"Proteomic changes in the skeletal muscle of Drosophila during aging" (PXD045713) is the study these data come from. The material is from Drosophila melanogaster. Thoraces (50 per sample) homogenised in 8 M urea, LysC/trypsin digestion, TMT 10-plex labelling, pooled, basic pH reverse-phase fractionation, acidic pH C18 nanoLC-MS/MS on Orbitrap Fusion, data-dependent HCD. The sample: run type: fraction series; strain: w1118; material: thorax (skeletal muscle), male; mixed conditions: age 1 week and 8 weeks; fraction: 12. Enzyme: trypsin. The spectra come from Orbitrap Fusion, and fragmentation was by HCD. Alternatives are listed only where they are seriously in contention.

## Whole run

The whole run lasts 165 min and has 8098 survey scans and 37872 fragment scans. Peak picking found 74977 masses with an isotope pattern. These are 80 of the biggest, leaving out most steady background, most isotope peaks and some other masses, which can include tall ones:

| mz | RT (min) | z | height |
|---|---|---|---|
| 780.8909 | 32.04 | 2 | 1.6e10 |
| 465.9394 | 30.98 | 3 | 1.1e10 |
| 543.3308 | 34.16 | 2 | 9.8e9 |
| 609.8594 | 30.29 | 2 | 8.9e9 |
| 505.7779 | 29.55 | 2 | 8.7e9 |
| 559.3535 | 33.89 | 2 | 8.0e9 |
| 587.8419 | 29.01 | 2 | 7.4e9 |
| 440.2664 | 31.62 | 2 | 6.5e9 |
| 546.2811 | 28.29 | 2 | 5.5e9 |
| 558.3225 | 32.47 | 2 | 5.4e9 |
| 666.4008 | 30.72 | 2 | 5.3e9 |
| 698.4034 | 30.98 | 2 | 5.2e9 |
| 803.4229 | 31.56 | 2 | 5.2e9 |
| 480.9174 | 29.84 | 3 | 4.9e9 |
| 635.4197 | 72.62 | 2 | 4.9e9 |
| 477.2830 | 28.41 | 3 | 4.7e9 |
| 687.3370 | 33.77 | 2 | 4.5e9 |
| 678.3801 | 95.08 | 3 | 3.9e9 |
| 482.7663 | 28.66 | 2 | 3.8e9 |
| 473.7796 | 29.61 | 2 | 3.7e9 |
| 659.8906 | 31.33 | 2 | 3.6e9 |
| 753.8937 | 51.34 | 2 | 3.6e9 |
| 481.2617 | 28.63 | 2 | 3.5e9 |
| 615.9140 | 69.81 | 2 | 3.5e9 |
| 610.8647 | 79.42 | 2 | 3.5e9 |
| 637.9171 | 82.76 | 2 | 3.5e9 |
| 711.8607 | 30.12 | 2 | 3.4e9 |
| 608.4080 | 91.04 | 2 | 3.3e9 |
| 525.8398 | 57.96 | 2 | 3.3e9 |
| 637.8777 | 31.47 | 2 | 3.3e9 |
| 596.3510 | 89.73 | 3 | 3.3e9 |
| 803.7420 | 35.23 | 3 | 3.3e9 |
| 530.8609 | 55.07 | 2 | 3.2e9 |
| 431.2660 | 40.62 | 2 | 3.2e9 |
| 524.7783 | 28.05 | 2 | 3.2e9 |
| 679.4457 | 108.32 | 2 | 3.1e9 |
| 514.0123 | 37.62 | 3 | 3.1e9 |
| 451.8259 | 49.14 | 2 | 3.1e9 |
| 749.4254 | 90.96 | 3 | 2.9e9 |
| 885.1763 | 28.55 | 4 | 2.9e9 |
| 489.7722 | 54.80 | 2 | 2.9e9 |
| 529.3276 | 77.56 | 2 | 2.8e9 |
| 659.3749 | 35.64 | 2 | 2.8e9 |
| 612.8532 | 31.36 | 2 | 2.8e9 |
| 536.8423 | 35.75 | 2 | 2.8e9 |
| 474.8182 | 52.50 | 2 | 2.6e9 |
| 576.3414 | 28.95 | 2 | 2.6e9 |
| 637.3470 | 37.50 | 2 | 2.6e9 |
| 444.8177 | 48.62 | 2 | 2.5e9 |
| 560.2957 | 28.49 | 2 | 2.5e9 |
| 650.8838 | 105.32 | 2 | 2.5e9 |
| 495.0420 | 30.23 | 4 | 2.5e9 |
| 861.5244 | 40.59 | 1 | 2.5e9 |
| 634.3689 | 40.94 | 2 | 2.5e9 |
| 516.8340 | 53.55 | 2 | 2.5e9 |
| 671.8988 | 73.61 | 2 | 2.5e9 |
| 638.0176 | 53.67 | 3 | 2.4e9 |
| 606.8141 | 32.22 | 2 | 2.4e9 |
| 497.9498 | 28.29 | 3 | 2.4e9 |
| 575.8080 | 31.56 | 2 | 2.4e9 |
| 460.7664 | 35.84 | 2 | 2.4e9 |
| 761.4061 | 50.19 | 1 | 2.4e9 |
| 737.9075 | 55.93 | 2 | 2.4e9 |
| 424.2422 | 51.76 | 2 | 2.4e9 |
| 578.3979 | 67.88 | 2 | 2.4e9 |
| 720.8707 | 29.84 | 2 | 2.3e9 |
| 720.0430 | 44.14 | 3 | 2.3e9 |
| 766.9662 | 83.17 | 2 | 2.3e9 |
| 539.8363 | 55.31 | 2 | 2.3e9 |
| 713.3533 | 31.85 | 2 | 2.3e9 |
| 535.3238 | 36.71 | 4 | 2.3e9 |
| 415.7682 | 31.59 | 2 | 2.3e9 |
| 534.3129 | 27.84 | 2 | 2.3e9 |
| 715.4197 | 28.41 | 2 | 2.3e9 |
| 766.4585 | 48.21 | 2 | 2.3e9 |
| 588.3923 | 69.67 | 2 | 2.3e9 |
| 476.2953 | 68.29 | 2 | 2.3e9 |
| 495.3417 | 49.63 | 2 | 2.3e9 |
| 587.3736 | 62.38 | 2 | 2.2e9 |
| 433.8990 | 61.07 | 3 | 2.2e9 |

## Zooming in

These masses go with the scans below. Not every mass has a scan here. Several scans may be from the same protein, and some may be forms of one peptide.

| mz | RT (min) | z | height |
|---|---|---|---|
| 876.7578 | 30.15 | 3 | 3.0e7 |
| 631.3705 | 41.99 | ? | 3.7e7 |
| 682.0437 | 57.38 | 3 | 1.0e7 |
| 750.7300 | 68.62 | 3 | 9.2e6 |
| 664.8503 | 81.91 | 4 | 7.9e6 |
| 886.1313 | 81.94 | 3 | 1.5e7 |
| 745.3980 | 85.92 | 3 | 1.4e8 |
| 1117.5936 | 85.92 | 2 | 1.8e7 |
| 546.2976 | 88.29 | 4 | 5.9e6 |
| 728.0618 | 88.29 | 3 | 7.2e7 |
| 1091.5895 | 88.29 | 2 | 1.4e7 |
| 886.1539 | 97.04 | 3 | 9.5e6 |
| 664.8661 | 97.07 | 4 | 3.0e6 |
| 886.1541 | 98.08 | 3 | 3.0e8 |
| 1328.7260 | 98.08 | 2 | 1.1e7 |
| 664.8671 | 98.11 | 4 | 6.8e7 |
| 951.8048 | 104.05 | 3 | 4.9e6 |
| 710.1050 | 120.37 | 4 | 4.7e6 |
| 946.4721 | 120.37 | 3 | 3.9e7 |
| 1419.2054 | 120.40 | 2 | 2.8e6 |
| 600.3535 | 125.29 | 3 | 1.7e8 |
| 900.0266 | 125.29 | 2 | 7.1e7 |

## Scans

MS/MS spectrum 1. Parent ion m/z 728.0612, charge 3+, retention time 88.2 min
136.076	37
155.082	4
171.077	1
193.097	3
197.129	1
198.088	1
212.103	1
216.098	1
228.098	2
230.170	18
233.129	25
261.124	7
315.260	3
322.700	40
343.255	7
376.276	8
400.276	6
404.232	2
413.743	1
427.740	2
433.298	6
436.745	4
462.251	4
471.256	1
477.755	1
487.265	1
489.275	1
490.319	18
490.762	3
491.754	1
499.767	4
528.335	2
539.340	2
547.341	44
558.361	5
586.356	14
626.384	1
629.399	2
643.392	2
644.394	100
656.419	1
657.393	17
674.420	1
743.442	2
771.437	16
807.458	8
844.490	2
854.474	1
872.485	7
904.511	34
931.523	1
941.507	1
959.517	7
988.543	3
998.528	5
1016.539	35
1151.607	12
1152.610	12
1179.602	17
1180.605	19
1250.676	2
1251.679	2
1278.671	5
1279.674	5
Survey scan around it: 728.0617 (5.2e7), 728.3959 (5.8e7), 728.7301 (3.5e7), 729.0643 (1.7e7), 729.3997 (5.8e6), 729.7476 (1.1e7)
Putative peptide: (+229.16)-IGWANTSGYVPYPGGGK(+229.16)
Match probability: 99%
From: Ryanodine receptor (RyR, Q24498)
Assignments: Y immonium 136.076; PG internal 155.082; VP internal 197.129; NT-H2O internal 198.088; PGG internal 212.103; NT internal 216.098; intact tag 230.170; PY-CO internal 233.129; PY internal 261.124; a1 315.260; y5++ 322.700; b1 343.255; y1 376.276; b2 400.276; y6++ 404.232; y2 433.298; y3 490.319; y4 547.341; a3 558.361; b3 586.356; a4 629.399; y5 644.394; b4 657.393; a5 743.442; b5 771.437; y6 807.458; a6 844.490; b6-H2O 854.474; b6 872.485; y7 904.511; a7 931.523; b7-H2O 941.507; b7 959.517; a8 988.543; b8-H2O 998.528; b8 1016.539; a9 1151.607; a9 iso1 1152.610; b9 1179.602; b9 iso1 1180.605; a10 1250.676; a10 iso1 1251.679; b10 1278.671; b10 iso1 1279.674

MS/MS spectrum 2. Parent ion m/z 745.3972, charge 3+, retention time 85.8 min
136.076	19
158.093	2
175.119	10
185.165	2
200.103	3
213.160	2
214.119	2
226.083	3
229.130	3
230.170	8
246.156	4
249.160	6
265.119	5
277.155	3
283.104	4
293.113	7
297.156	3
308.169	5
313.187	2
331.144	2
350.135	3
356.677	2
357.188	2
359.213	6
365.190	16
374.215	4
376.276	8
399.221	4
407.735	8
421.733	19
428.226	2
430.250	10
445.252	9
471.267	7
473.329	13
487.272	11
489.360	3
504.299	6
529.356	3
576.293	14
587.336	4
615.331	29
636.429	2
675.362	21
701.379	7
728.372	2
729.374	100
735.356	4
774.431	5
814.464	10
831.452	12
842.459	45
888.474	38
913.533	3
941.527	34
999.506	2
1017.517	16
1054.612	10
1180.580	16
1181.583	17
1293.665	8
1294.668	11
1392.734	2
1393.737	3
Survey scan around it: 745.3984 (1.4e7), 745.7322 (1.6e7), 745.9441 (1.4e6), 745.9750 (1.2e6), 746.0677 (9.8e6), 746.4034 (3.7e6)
Putative peptide: (+229.16)-EAGQNIVIYEGGVVMAQAR
Match probability: 99%
From: Ryanodine receptor (RyR, Q24498)
Assignments: Y immonium 136.076; y1-NH3 158.093; y1 175.119; IV-CO internal 185.165; AQ internal 200.103; IV internal 213.160; GGV internal 214.119; y2-NH3 229.130; intact tag 230.170; y2 246.156; IY-CO internal 249.160; YE-CO internal 265.119; IY internal 277.155; YE internal 293.113; GGVV internal 313.187; MAQ internal 331.144; YEG internal 350.135; y3-NH3 357.188; b1 359.213; y3 374.215; y4-NH3 428.226; b2 430.250; y4 445.252; b3 487.272; y5 576.293; a4 587.336; b4 615.331; y6 675.362; a5 701.379; b5 729.374; y7 774.431; a6 814.464; y8 831.452; b6 842.459; y9 888.474; a7 913.533; b7 941.527; y10-H2O 999.506; y10 1017.517; b8 1054.612; y11 1180.580; y11 iso1 1181.583; y12 1293.665; y12 iso1 1294.668; y13 1392.734; y13 iso1 1393.737

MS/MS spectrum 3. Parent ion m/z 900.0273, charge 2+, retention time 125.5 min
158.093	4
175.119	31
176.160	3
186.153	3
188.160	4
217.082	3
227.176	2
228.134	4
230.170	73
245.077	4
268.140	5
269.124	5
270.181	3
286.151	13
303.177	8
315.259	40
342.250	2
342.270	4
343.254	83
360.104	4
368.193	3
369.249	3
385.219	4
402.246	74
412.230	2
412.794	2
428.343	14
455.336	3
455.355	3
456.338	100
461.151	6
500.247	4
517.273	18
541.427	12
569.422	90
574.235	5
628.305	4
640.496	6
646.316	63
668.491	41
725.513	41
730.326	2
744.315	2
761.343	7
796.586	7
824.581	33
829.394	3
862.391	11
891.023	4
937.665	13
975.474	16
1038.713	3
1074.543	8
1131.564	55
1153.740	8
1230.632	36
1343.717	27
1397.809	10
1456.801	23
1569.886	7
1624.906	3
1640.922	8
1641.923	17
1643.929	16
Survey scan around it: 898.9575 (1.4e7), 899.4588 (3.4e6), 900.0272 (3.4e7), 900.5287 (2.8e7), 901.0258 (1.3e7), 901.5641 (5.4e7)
Putative peptide: (+229.16)-LLLVGVLTDEDVQR
Match probability: 99%
From: Ryanodine receptor (RyR, Q24498)
Assignments: y1-NH3 158.093; y1 175.119; TD internal 217.082; LL internal 227.176; VQ internal 228.134; intact tag 230.170; DE internal 245.077; LVG internal 270.181; y2-NH3 286.151; y2 303.177; a1 315.259; b1 343.254; DED internal 360.104; LVGV internal 369.249; y3-NH3 385.219; y3 402.246; a2 428.343; b2 456.338; TDED internal 461.151; y4-NH3 500.247; y4 517.273; a3 541.427; b3 569.422; y5-H2O 628.305; a4 640.496; y5 646.316; b4 668.491; b5 725.513; y6-NH3 744.315; y6 761.343; a6 796.586; b6 824.581; y7 862.391; parent-H2O++ 891.023; b7 937.665; y8 975.474; b8 1038.713; y9 1074.543; y10 1131.564; b9 1153.740; y11 1230.632; y12 1343.717; b11 1397.809; y13 1456.801

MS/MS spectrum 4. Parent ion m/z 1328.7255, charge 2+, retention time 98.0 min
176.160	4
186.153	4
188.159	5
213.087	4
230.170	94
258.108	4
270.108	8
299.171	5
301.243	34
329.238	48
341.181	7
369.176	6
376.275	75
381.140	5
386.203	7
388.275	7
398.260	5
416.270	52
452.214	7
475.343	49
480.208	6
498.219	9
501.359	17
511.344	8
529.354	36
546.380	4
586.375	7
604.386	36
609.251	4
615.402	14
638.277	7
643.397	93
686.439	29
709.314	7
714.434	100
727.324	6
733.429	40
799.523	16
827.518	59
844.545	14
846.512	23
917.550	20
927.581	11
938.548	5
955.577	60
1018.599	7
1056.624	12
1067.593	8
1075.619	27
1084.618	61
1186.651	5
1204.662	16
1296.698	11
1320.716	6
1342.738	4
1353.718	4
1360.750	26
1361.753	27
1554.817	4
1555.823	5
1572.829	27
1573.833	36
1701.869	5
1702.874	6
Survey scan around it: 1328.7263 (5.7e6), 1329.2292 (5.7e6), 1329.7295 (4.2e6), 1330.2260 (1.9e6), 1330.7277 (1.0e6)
Putative peptide: (+229.16)-VSLNALQEPDGVEGTAIEEVK(+229.16)
Match probability: 99%
From: Ryanodine receptor (RyR, Q24498)
Assignments: PD internal 213.087; intact tag 230.170; QE internal 258.108; PDG internal 270.108; LNA internal 299.171; a1 301.243; b1 329.238; PDGV internal 369.176; y1 376.275; SLNA internal 386.203; a2 388.275; b2-H2O 398.260; b2 416.270; y2 475.343; PDGVE internal 498.219; a3 501.359; b3-H2O 511.344; b3 529.354; y3-H2O 586.375; y3 604.386; a4 615.402; b4 643.397; a5 686.439; b5 714.434; y4 733.429; a6 799.523; b6 827.518; y5 846.512; y6 917.550; a7 927.581; b7-NH3 938.548; b7 955.577; y7 1018.599; a8 1056.624; b8-NH3 1067.593; y8 1075.619; b8 1084.618; y9-H2O 1186.651; y9 1204.662; b10 1296.698; y11-H2O 1342.738; b11 1353.718; y11 1360.750; y11 iso1 1361.753; y13-H2O 1554.817; y13-H2O iso1 1555.823; y13 1572.829; y13 iso1 1573.833; y14 1701.869; y14 iso1 1702.874

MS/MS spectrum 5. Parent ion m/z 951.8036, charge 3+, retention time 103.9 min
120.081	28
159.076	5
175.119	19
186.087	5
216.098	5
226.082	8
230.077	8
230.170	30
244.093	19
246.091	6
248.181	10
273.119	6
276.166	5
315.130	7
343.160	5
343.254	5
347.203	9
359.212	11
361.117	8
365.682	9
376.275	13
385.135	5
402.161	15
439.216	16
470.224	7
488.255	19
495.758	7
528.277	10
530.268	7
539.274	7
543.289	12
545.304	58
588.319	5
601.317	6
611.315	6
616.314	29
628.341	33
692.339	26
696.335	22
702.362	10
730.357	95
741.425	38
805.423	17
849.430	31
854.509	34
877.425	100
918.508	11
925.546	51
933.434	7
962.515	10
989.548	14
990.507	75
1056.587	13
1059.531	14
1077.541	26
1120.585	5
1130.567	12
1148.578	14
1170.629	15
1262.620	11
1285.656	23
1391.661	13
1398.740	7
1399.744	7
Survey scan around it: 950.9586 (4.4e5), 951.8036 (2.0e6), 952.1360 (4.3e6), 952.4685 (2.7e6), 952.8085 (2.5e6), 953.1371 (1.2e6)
Putative peptide: (+229.16)-EEQNFISANEIDNMALIM(+15.99)PTATR
Match probability: 99%
From: Ryanodine receptor (RyR, Q24498)
Assignments: F immonium 120.081; SA internal 159.076; y1 175.119; AN internal 186.087; NE-CO internal 216.098; NE-H2O internal 226.082; DN internal 230.077; intact tag 230.170; NE internal 244.093; NM internal 246.091; SAN internal 273.119; y2 276.166; ANE internal 315.130; IDN internal 343.160; y3 347.203; b1 359.212; DNM internal 361.117; SANE internal 402.161; b2 488.255; y5-NH3 528.277; y5 545.304; a3 588.319; b3 616.314; y6-CH4SO 628.341; y6 692.339; a4 702.362; b4 730.357; y7-CH4SO 741.425; y7 805.423; a5 849.430; y8-CH4SO 854.509; b5 877.425; y8 918.508; y9-CH4SO 925.546; a6 962.515; y9 989.548; b6 990.507; y10-CH4SO 1056.587; b7-H2O 1059.531; b7 1077.541; y10 1120.585; b8-H2O 1130.567; b8 1148.578; y11-CH4SO 1170.629; b9 1262.620; y12-CH4SO 1285.656; b10 1391.661; y13-CH4SO 1398.740; y13-CH4SO iso1 1399.744

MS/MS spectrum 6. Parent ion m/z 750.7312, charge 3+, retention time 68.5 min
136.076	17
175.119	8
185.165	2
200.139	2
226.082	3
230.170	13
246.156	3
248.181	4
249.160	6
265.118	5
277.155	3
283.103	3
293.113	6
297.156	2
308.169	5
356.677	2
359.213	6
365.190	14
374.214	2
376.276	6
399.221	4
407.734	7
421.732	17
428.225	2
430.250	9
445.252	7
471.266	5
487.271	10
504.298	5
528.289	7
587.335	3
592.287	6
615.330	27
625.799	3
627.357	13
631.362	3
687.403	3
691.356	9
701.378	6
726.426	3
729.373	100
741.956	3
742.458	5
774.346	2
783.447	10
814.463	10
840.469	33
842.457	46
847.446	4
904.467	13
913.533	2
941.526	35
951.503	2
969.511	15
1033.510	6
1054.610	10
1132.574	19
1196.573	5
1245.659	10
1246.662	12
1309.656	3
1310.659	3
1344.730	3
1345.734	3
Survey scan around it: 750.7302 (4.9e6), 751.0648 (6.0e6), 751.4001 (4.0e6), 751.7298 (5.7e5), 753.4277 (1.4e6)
Compared with scan 2, this peptide measures about 16.00 Da heavier. Recurring here: that scan's b5, b6, b7, b8, y1, y2, y3 and y4. Shifted by that mass: that scan's y5 to 592.287, y6 to 691.356, y8 to 847.446, y9 to 904.467, y10 to 1033.510.
Putative peptide: (+229.16)-EAGQNIVIYEGGVVM(+15.99)AQAR
Match probability: 99%
From: Ryanodine receptor (RyR, Q24498)
Assignments: Y immonium 136.076; y1 175.119; intact tag 230.170; y2 246.156; IY-CO internal 249.160; YE-CO internal 265.118; IY internal 277.155; YE internal 293.113; b1 359.213; y3 374.214; y4-NH3 428.225; b2 430.250; y4 445.252; b3 487.271; y5-CH4SO 528.289; a4 587.335; y5 592.287; b4 615.330; y6-CH4SO 627.357; y6 691.356; a5 701.378; y7-CH4SO 726.426; b5 729.373; y8-CH4SO 783.447; a6 814.463; y9-CH4SO 840.469; b6 842.457; y8 847.446; y9 904.467; a7 913.533; b7 941.526; y10-CH4SO 969.511; y10 1033.510; b8 1054.610; y11-CH4SO 1132.574; y11 1196.573; y12-CH4SO 1245.659; y12-CH4SO iso1 1246.662; y12 1309.656; y12 iso1 1310.659; y13-CH4SO 1344.730; y13-CH4SO iso1 1345.734

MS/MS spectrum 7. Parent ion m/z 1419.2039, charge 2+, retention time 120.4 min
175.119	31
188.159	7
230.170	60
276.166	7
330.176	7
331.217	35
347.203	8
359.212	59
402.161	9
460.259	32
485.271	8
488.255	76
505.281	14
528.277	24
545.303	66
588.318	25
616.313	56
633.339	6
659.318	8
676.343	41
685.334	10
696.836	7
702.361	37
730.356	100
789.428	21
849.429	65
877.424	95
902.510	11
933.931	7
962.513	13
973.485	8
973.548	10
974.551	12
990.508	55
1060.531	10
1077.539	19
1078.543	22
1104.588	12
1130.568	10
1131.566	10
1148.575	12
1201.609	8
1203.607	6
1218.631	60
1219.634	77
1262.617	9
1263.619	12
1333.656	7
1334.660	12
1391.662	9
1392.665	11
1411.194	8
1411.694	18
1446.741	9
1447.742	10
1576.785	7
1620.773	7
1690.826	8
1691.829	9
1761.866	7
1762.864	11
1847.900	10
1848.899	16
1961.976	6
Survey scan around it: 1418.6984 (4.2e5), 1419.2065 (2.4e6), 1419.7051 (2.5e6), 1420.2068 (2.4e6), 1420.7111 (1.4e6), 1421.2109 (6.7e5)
Against scan 5, this peptide measures about 16.00 Da lighter. Shared peaks include scan 5's b7, b8, b9, b10, y1, y2, y3 and y5. Moved by the same mass: that scan's y6 to 676.343, y7 to 789.428, y8 to 902.510, y9 to 973.548, y10 to 1104.588.
Putative peptide: (+229.16)-EEQNFISANEIDNMALIMPTATR
Match probability: 99%
From: Ryanodine receptor (RyR, Q24498)
Assignments: y1 175.119; intact tag 230.170; y2 276.166; y3-NH3 330.176; a1 331.217; y3 347.203; b1 359.212; SANE internal 402.161; a2 460.259; b2 488.255; y5-NH3 528.277; y5 545.303; a3 588.318; b3 616.313; y6-NH3 659.318; y6 676.343; a4 702.361; b4 730.356; y7 789.428; a5 849.429; b5 877.424; y8 902.510; a6 962.513; b6-NH3 973.485; y9 973.548; y9 iso1 974.551; b6 990.508; b7 1077.539; b7 iso1 1078.543; y10 1104.588; b8-H2O 1130.568; b8-H2O iso1 1131.566; b8 1148.575; y11-NH3 1201.609; y11 1218.631; y11 iso1 1219.634; b9 1262.617; b9 iso1 1263.619; y12 1333.656; b10 1391.662; b10 iso1 1392.665; y13 1446.741; y13 iso1 1447.742; y17 1847.900; y17 iso1 1848.899

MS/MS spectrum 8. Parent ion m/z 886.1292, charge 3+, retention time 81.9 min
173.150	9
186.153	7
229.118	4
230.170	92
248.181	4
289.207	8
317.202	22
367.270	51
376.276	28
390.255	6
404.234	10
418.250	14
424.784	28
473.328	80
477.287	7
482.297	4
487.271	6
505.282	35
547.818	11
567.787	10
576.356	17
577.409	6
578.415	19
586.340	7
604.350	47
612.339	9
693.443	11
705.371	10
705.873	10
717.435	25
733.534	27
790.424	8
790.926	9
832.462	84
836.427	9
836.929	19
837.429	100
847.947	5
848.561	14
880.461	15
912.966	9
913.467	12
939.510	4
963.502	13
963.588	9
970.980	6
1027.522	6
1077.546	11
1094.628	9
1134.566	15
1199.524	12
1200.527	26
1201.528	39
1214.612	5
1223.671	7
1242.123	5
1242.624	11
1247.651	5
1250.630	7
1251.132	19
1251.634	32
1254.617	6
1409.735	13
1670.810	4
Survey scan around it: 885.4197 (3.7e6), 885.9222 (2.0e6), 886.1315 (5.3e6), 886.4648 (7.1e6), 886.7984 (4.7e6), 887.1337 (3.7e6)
Putative peptide: (+229.16)-STSVLDMNGLGEEMDDK(+229.16)K(+229.16)
Match probability: 99%
From: Ryanodine receptor (RyR, Q24498)
Assignments: LD internal 229.118; intact tag 230.170; a1 289.207; b1 317.202; y2++ 367.270; y1 376.276; a2 390.255; b2 418.250; y3++ 424.784; a3 477.287; y4++ 482.297; b3-H2O 487.271; b3 505.282; y5++ 547.818; a4 576.356; b4-H2O 586.340; b4 604.350; y6++ 612.339; y8++ 705.371; y8++ iso1 705.873; b5 717.435; y2 733.534; y10++ 790.424; y10++ iso1 790.926; b6 832.462; y3 848.561; parent-NH3+++ 880.461; y12++ 912.966; y12++ iso1 913.467; b7 963.502; y4 963.588; b8 1077.546; y5 1094.628; b9 1134.566; y6 1223.671; b10 1247.651; y8 1409.735

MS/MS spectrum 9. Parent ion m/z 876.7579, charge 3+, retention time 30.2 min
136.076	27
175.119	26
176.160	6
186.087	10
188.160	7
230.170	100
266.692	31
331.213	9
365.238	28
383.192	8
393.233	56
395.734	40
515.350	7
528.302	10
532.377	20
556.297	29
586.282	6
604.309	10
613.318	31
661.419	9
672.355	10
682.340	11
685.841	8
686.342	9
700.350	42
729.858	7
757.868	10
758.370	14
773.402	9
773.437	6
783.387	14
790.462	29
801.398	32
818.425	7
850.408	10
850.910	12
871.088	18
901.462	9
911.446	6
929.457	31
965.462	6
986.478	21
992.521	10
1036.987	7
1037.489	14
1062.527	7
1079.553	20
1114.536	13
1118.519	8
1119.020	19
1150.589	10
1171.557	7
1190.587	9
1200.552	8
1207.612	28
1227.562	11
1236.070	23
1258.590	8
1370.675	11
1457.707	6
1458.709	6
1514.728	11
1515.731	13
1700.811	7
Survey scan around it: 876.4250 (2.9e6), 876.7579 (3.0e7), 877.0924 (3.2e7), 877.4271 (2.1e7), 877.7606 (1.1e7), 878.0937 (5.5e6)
Putative peptide: (+229.16)-YYGSTQGQGSYGASSDEEK(+229.16)R
Match probability: 99%
From: Ryanodine receptor (RyR, Q24498)
Assignments: Y immonium 136.076; y1 175.119; QG internal 186.087; intact tag 230.170; y2++ 266.692; y3++ 331.213; a1 365.238; b1 393.233; y4++ 395.734; y2-NH3 515.350; a2 528.302; y2 532.377; b2 556.297; y9++ 604.309; b3 613.318; y3 661.419; a4 672.355; b4-H2O 682.340; y10++ 685.841; y10++ iso1 686.342; b4 700.350; y12++ 757.868; y12++ iso1 758.370; a5 773.402; y4-NH3 773.437; b5-H2O 783.387; y4 790.462; b5 801.398; y14++ 850.408; y14++ iso1 850.910; parent-NH3+++ 871.088; a6 901.462; b6-H2O 911.446; b6 929.457; b7 986.478; y6 992.521; y18++ 1036.987; y18++ iso1 1037.489; y7-NH3 1062.527; y7 1079.553; b8 1114.536; y19++ 1118.519; y19++ iso1 1119.020; y8 1150.589; b9 1171.557; y9-NH3 1190.587; y9 1207.612; b10 1258.590; y10 1370.675; y11 1457.707; y11 iso1 1458.709; y12 1514.728; y12 iso1 1515.731

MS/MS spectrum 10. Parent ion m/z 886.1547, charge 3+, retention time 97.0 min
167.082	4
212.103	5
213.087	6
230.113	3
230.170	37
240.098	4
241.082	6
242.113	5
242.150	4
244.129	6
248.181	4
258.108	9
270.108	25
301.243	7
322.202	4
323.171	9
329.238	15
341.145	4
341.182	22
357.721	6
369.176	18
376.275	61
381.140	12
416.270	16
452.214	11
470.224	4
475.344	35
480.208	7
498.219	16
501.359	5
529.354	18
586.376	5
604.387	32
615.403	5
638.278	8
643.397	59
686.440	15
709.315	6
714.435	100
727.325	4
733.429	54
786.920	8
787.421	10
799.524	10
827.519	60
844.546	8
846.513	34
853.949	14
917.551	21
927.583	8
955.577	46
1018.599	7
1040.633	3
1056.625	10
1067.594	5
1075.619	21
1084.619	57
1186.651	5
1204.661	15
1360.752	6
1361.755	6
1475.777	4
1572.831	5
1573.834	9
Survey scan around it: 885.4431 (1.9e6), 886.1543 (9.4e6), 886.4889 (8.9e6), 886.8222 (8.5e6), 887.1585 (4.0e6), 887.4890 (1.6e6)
The same neutral mass as scan 4, in a different charge state. Shared peaks include scan 4's y4, y5, y6, y7, y8, y9, y11 and y13.
Putative peptide: (+229.16)-VSLNALQEPDGVEGTAIEEVK(+229.16)
Match probability: 99%
From: Ryanodine receptor (RyR, Q24498)
Assignments: GTA-H2O internal 212.103; PD internal 213.087; GTA internal 230.113; intact tag 230.170; QE-H2O internal 240.098; LQ internal 242.150; QE internal 258.108; PDG internal 270.108; a1 301.243; b1 329.238; PDGV internal 369.176; y1 376.275; b2 416.270; y2 475.344; PDGVE internal 498.219; a3 501.359; b3 529.354; y3-H2O 586.376; y3 604.387; a4 615.403; b4 643.397; a5 686.440; b5 714.435; y4 733.429; y13++ 786.920; y13++ iso1 787.421; a6 799.524; b6 827.519; y5 846.513; y6 917.551; a7 927.583; b7 955.577; y7 1018.599; a8 1056.625; b8-NH3 1067.594; y8 1075.619; b8 1084.619; y9-H2O 1186.651; y9 1204.661; y11 1360.752; y11 iso1 1361.755; y12 1475.777; y13 1572.831; y13 iso1 1573.834

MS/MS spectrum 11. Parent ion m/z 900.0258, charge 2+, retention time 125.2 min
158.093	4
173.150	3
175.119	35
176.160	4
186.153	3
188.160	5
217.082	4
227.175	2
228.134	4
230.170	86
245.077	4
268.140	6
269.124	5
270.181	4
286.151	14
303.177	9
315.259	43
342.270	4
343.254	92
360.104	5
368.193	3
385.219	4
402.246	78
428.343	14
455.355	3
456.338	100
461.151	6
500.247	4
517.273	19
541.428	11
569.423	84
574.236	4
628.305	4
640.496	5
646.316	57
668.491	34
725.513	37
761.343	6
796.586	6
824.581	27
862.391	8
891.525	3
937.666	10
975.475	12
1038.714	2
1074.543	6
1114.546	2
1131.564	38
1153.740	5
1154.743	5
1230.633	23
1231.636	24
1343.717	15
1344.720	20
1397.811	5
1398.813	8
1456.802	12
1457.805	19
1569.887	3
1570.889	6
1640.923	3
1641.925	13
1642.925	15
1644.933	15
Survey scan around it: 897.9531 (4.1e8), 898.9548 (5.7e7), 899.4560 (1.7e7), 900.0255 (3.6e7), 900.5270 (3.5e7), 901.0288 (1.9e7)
Same precursor as scan 3 and at about the same time. Recurring here: that scan's y6, y7, y8, y9, y10, y11, y12 and y13.
Putative peptide: (+229.16)-LLLVGVLTDEDVQR
Match probability: 99%
From: Ryanodine receptor (RyR, Q24498)
Assignments: y1-NH3 158.093; y1 175.119; TD internal 217.082; LL internal 227.175; VQ internal 228.134; intact tag 230.170; DE internal 245.077; LVG internal 270.181; y2-NH3 286.151; y2 303.177; a1 315.259; b1 343.254; DED internal 360.104; y3-NH3 385.219; y3 402.246; a2 428.343; b2 456.338; TDED internal 461.151; y4-NH3 500.247; y4 517.273; a3 541.428; b3 569.423; y5-H2O 628.305; a4 640.496; y5 646.316; b4 668.491; b5 725.513; y6 761.343; a6 796.586; b6 824.581; y7 862.391; b7 937.666; y8 975.475; b8 1038.714; y9 1074.543; y10-NH3 1114.546; y10 1131.564; b9 1153.740; b9 iso1 1154.743; y11 1230.633; y11 iso1 1231.636; y12 1343.717; y12 iso1 1344.720; b11 1397.811; b11 iso1 1398.813; y13 1456.802; y13 iso1 1457.805

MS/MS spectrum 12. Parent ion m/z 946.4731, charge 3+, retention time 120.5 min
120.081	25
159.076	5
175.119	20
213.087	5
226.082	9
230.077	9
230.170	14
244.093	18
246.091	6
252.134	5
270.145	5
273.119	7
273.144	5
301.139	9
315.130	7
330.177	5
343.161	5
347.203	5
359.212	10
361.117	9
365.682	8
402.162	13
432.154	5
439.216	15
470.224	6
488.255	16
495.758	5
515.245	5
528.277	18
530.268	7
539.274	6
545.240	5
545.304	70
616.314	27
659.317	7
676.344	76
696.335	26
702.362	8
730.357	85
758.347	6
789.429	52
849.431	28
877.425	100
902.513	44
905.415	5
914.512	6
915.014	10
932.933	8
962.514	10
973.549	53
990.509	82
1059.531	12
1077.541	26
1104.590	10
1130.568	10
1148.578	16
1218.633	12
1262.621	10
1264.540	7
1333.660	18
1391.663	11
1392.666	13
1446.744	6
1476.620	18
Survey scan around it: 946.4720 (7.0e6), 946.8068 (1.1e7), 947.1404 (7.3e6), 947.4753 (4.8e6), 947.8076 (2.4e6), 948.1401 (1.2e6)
The same neutral mass as scan 7, at another charge and at about the same time. Shared peaks include that scan's y6, y7, y8, y9, y10, y11, y12 and y13.
Putative peptide: (+229.16)-EEQNFISANEIDNMALIMPTATR
Match probability: 99%
From: Ryanodine receptor (RyR, Q24498)
Assignments: F immonium 120.081; SA internal 159.076; y1 175.119; NE-H2O internal 226.082; DN internal 230.077; intact tag 230.170; NE internal 244.093; NM internal 246.091; PTA-H2O internal 252.134; PTA internal 270.145; SAN internal 273.119; ANE internal 315.130; y3-NH3 330.177; IDN internal 343.161; y3 347.203; b1 359.212; DNM internal 361.117; SANE internal 402.162; DNMA internal 432.154; b2 488.255; y5-NH3 528.277; y5 545.304; b3 616.314; y6-NH3 659.317; y6 676.344; a4 702.362; b4 730.357; y7 789.429; a5 849.431; b5 877.425; y8 902.513; a6 962.514; y9 973.549; b6 990.509; b7-H2O 1059.531; b7 1077.541; y10 1104.590; b8-H2O 1130.568; b8 1148.578; y11 1218.633; b9 1262.621; y12 1333.660; b10 1391.663; b10 iso1 1392.666; y13 1446.744

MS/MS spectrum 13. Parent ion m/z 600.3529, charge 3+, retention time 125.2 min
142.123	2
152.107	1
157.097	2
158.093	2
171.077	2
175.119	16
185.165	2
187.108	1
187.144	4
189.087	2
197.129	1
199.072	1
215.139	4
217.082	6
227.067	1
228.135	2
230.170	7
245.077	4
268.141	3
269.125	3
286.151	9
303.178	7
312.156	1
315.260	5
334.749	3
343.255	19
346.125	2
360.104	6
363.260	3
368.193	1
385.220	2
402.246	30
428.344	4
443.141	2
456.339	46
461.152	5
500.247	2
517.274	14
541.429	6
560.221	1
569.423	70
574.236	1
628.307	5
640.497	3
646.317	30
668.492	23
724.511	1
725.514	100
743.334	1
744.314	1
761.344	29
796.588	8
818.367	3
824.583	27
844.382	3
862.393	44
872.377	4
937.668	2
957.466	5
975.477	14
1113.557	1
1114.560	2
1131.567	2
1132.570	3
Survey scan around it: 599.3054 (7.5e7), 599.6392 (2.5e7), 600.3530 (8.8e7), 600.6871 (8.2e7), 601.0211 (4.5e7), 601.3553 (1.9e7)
Same neutral mass as scan 11, at another charge and at about the same time. Shared peaks include scan 11's y2, y3, y4, y5, y6, y7, y8 and y10.
Putative peptide: (+229.16)-LLLVGVLTDEDVQR
Match probability: 99%
From: Ryanodine receptor (RyR, Q24498)
Assignments: VG internal 157.097; y1-NH3 158.093; y1 175.119; LT-CO internal 187.144; TD-CO internal 189.087; LT-H2O internal 197.129; TD-H2O internal 199.072; LT internal 215.139; TD internal 217.082; DE-H2O internal 227.067; VQ internal 228.135; intact tag 230.170; DE internal 245.077; y2-NH3 286.151; y2 303.178; a1 315.260; b1 343.255; TDE internal 346.125; DED internal 360.104; y3-NH3 385.220; y3 402.246; a2 428.344; b2 456.339; TDED internal 461.152; y4-NH3 500.247; y4 517.274; a3 541.429; b3 569.423; y5-H2O 628.307; a4 640.497; y5 646.317; b4 668.492; b5 725.514; y6-H2O 743.334; y6-NH3 744.314; y6 761.344; a6 796.588; b6 824.583; y7-H2O 844.382; y7 862.393; b7 937.668; y8-H2O 957.466; y8 975.477; y10-H2O 1113.557; y10-H2O iso1 1114.560; y10 1131.567; y10 iso1 1132.570

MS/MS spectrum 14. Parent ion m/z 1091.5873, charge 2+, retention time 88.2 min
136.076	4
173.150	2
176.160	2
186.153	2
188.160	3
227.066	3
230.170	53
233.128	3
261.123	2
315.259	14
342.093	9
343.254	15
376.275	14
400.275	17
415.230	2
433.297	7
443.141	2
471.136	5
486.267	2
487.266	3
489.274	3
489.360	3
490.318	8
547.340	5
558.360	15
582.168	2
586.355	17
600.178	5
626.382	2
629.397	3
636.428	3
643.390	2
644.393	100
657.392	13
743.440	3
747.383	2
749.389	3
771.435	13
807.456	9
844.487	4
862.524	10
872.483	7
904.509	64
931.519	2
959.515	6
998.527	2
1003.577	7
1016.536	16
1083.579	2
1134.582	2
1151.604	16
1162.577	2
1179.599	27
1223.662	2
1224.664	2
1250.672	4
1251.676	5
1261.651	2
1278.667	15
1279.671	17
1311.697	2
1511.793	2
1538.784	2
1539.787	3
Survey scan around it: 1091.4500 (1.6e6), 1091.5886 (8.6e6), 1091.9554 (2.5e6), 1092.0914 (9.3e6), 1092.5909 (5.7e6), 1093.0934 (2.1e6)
Same neutral mass as scan 1, in a different charge state and at about the same time. Shared peaks include scan 1's b10, y1, y2, y3, y4, y5, y6 and y7.
Putative peptide: (+229.16)-IGWANTSGYVPYPGGGK(+229.16)
Match probability: 99%
From: Ryanodine receptor (RyR, Q24498)
Assignments: Y immonium 136.076; intact tag 230.170; PY-CO internal 233.128; PY internal 261.123; a1 315.259; b1 343.254; y1 376.275; b2 400.275; y2 433.297; y3 490.318; y4 547.340; a3 558.360; b3 586.355; a4 629.397; y5 644.393; b4 657.392; a5 743.440; b5 771.435; y6 807.456; a6 844.487; b6 872.483; y7 904.509; a7 931.519; b7 959.515; b8-H2O 998.527; y8 1003.577; b8 1016.536; a9 1151.604; b9-NH3 1162.577; b9 1179.599; y10 1223.662; y10 iso1 1224.664; a10 1250.672; a10 iso1 1251.676; b10-NH3 1261.651; b10 1278.667; b10 iso1 1279.671; b12 1538.784; b12 iso1 1539.787

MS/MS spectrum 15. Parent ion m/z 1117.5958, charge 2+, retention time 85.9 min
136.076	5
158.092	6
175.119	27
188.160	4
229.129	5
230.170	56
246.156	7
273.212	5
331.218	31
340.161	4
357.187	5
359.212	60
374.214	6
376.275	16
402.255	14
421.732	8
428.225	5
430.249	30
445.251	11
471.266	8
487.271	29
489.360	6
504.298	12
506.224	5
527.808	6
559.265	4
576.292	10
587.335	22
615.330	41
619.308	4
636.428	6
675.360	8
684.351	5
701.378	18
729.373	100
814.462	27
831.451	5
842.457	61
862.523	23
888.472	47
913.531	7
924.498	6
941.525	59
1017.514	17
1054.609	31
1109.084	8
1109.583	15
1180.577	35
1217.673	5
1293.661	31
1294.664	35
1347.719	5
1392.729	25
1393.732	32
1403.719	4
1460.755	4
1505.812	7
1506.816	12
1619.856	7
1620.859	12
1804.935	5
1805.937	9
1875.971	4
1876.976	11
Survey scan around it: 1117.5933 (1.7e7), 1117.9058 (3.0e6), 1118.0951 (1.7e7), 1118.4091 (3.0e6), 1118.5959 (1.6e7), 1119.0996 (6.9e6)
Same neutral mass as scan 2, at another charge and at about the same time. Shared peaks include that scan's y5, y6, y8, y9, y10, y11, y12 and y13.
Putative peptide: (+229.16)-EAGQNIVIYEGGVVMAQAR
Match probability: 99%
From: Ryanodine receptor (RyR, Q24498)
Assignments: Y immonium 136.076; y1-NH3 158.092; y1 175.119; y2-NH3 229.129; intact tag 230.170; y2 246.156; a1 331.218; y3-NH3 357.187; b1 359.212; y3 374.214; a2 402.255; y4-NH3 428.225; b2 430.249; y4 445.251; b3 487.271; y5-NH3 559.265; y5 576.292; a4 587.335; b4 615.330; y6 675.360; a5 701.378; b5 729.373; a6 814.462; y8 831.451; b6 842.457; y9 888.472; a7 913.531; b7-NH3 924.498; b7 941.525; y10 1017.514; b8 1054.609; parent-NH3++ 1109.084; parent-NH3++ iso1 1109.583; y11 1180.577; b9 1217.673; y12 1293.661; y12 iso1 1294.664; y13 1392.729; y13 iso1 1393.732; b12 1460.755; y14 1505.812; y14 iso1 1506.816; y15 1619.856; y15 iso1 1620.859; y17 1804.935; y17 iso1 1805.937; y18 1875.971

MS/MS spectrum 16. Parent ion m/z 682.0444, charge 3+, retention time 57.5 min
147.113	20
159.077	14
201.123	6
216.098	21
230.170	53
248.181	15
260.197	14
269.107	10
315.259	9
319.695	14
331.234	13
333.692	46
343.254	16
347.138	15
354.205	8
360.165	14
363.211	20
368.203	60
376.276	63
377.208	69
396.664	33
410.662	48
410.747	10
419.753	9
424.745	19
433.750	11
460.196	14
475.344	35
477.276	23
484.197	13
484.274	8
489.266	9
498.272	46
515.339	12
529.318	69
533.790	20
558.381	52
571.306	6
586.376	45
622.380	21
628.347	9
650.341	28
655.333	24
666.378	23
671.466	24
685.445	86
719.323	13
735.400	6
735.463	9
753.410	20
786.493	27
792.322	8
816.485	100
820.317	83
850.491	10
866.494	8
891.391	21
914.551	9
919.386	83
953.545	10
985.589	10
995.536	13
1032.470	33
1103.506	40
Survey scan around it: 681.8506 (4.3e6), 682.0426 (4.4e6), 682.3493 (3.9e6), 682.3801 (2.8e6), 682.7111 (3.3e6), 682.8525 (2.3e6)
Putative peptide: (+229.16)-IADHSLEAQDIM(+15.99)VK(+229.16)
Match probability: 99%
From: Ryanodine receptor (RyR, Q24498)
Assignments: intact tag 230.170; a1 315.259; b4++ 333.692; b1 343.254; b5-H2O++ 368.203; y1 376.276; b5++ 377.208; b6-H2O++ 424.745; b6++ 433.750; y2 475.344; b7-H2O++ 489.266; b7++ 498.272; b3 529.318; b8++ 533.790; y3-CH4SO 558.381; y3 622.380; b10++ 655.333; b4 666.378; y4-CH4SO 671.466; b5-H2O 735.400; y4 735.463; b5 753.410; y5-CH4SO 786.493; y5 850.491; b6 866.494; y6-CH4SO 914.551; y7-CH4SO 985.589; b7 995.536

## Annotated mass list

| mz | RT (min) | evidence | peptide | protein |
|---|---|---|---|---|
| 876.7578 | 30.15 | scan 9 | (+229.16)-YYGSTQGQGSYGASSDEEK(+229.16)R | RyR |
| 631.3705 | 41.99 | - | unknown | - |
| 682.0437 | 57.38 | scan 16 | (+229.16)-IADHSLEAQDIM(+15.99)VK(+229.16) | RyR |
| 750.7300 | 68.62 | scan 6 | (+229.16)-EAGQNIVIYEGGVVM(+15.99)AQAR | RyR |
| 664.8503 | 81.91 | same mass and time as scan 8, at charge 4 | (+229.16)-STSVLDMNGLGEEMDDK(+229.16)K(+229.16) | RyR |
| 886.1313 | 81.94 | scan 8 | (+229.16)-STSVLDMNGLGEEMDDK(+229.16)K(+229.16) | RyR |
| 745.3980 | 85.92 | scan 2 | (+229.16)-EAGQNIVIYEGGVVMAQAR | RyR |
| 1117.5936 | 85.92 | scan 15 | (+229.16)-EAGQNIVIYEGGVVMAQAR | RyR |
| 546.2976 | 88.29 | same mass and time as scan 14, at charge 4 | (+229.16)-IGWANTSGYVPYPGGGK(+229.16) | RyR |
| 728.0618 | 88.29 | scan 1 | (+229.16)-IGWANTSGYVPYPGGGK(+229.16) | RyR |
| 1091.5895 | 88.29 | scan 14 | (+229.16)-IGWANTSGYVPYPGGGK(+229.16) | RyR |
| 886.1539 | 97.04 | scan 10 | (+229.16)-VSLNALQEPDGVEGTAIEEVK(+229.16) | RyR |
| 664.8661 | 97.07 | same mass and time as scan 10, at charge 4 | (+229.16)-VSLNALQEPDGVEGTAIEEVK(+229.16) | RyR |
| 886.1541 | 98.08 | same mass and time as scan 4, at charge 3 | (+229.16)-VSLNALQEPDGVEGTAIEEVK(+229.16) | RyR |
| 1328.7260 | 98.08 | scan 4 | (+229.16)-VSLNALQEPDGVEGTAIEEVK(+229.16) | RyR |
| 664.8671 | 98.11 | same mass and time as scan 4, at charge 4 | (+229.16)-VSLNALQEPDGVEGTAIEEVK(+229.16) | RyR |
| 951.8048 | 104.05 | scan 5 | (+229.16)-EEQNFISANEIDNMALIM(+15.99)PTATR | RyR |
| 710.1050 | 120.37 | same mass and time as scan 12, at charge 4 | (+229.16)-EEQNFISANEIDNMALIMPTATR | RyR |
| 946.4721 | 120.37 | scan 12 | (+229.16)-EEQNFISANEIDNMALIMPTATR | RyR |
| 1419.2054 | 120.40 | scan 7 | (+229.16)-EEQNFISANEIDNMALIMPTATR | RyR |
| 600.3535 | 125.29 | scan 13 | (+229.16)-LLLVGVLTDEDVQR | RyR |
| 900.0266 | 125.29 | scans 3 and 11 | (+229.16)-LLLVGVLTDEDVQR | RyR |

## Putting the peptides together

- Scans 1, 2, 3, 4, 5, 6, 7, 8, 9, 10, 11, 12, 13, 14, 15 and 16: 8 peptides of Ryanodine receptor (RyR, Q24498). These scans cover residues 238-256, 687-703, 1412-1429, 1949-1962, 2105-2125, 2748-2767, 3335-3348 and 3563-3585 of its 5127 residues.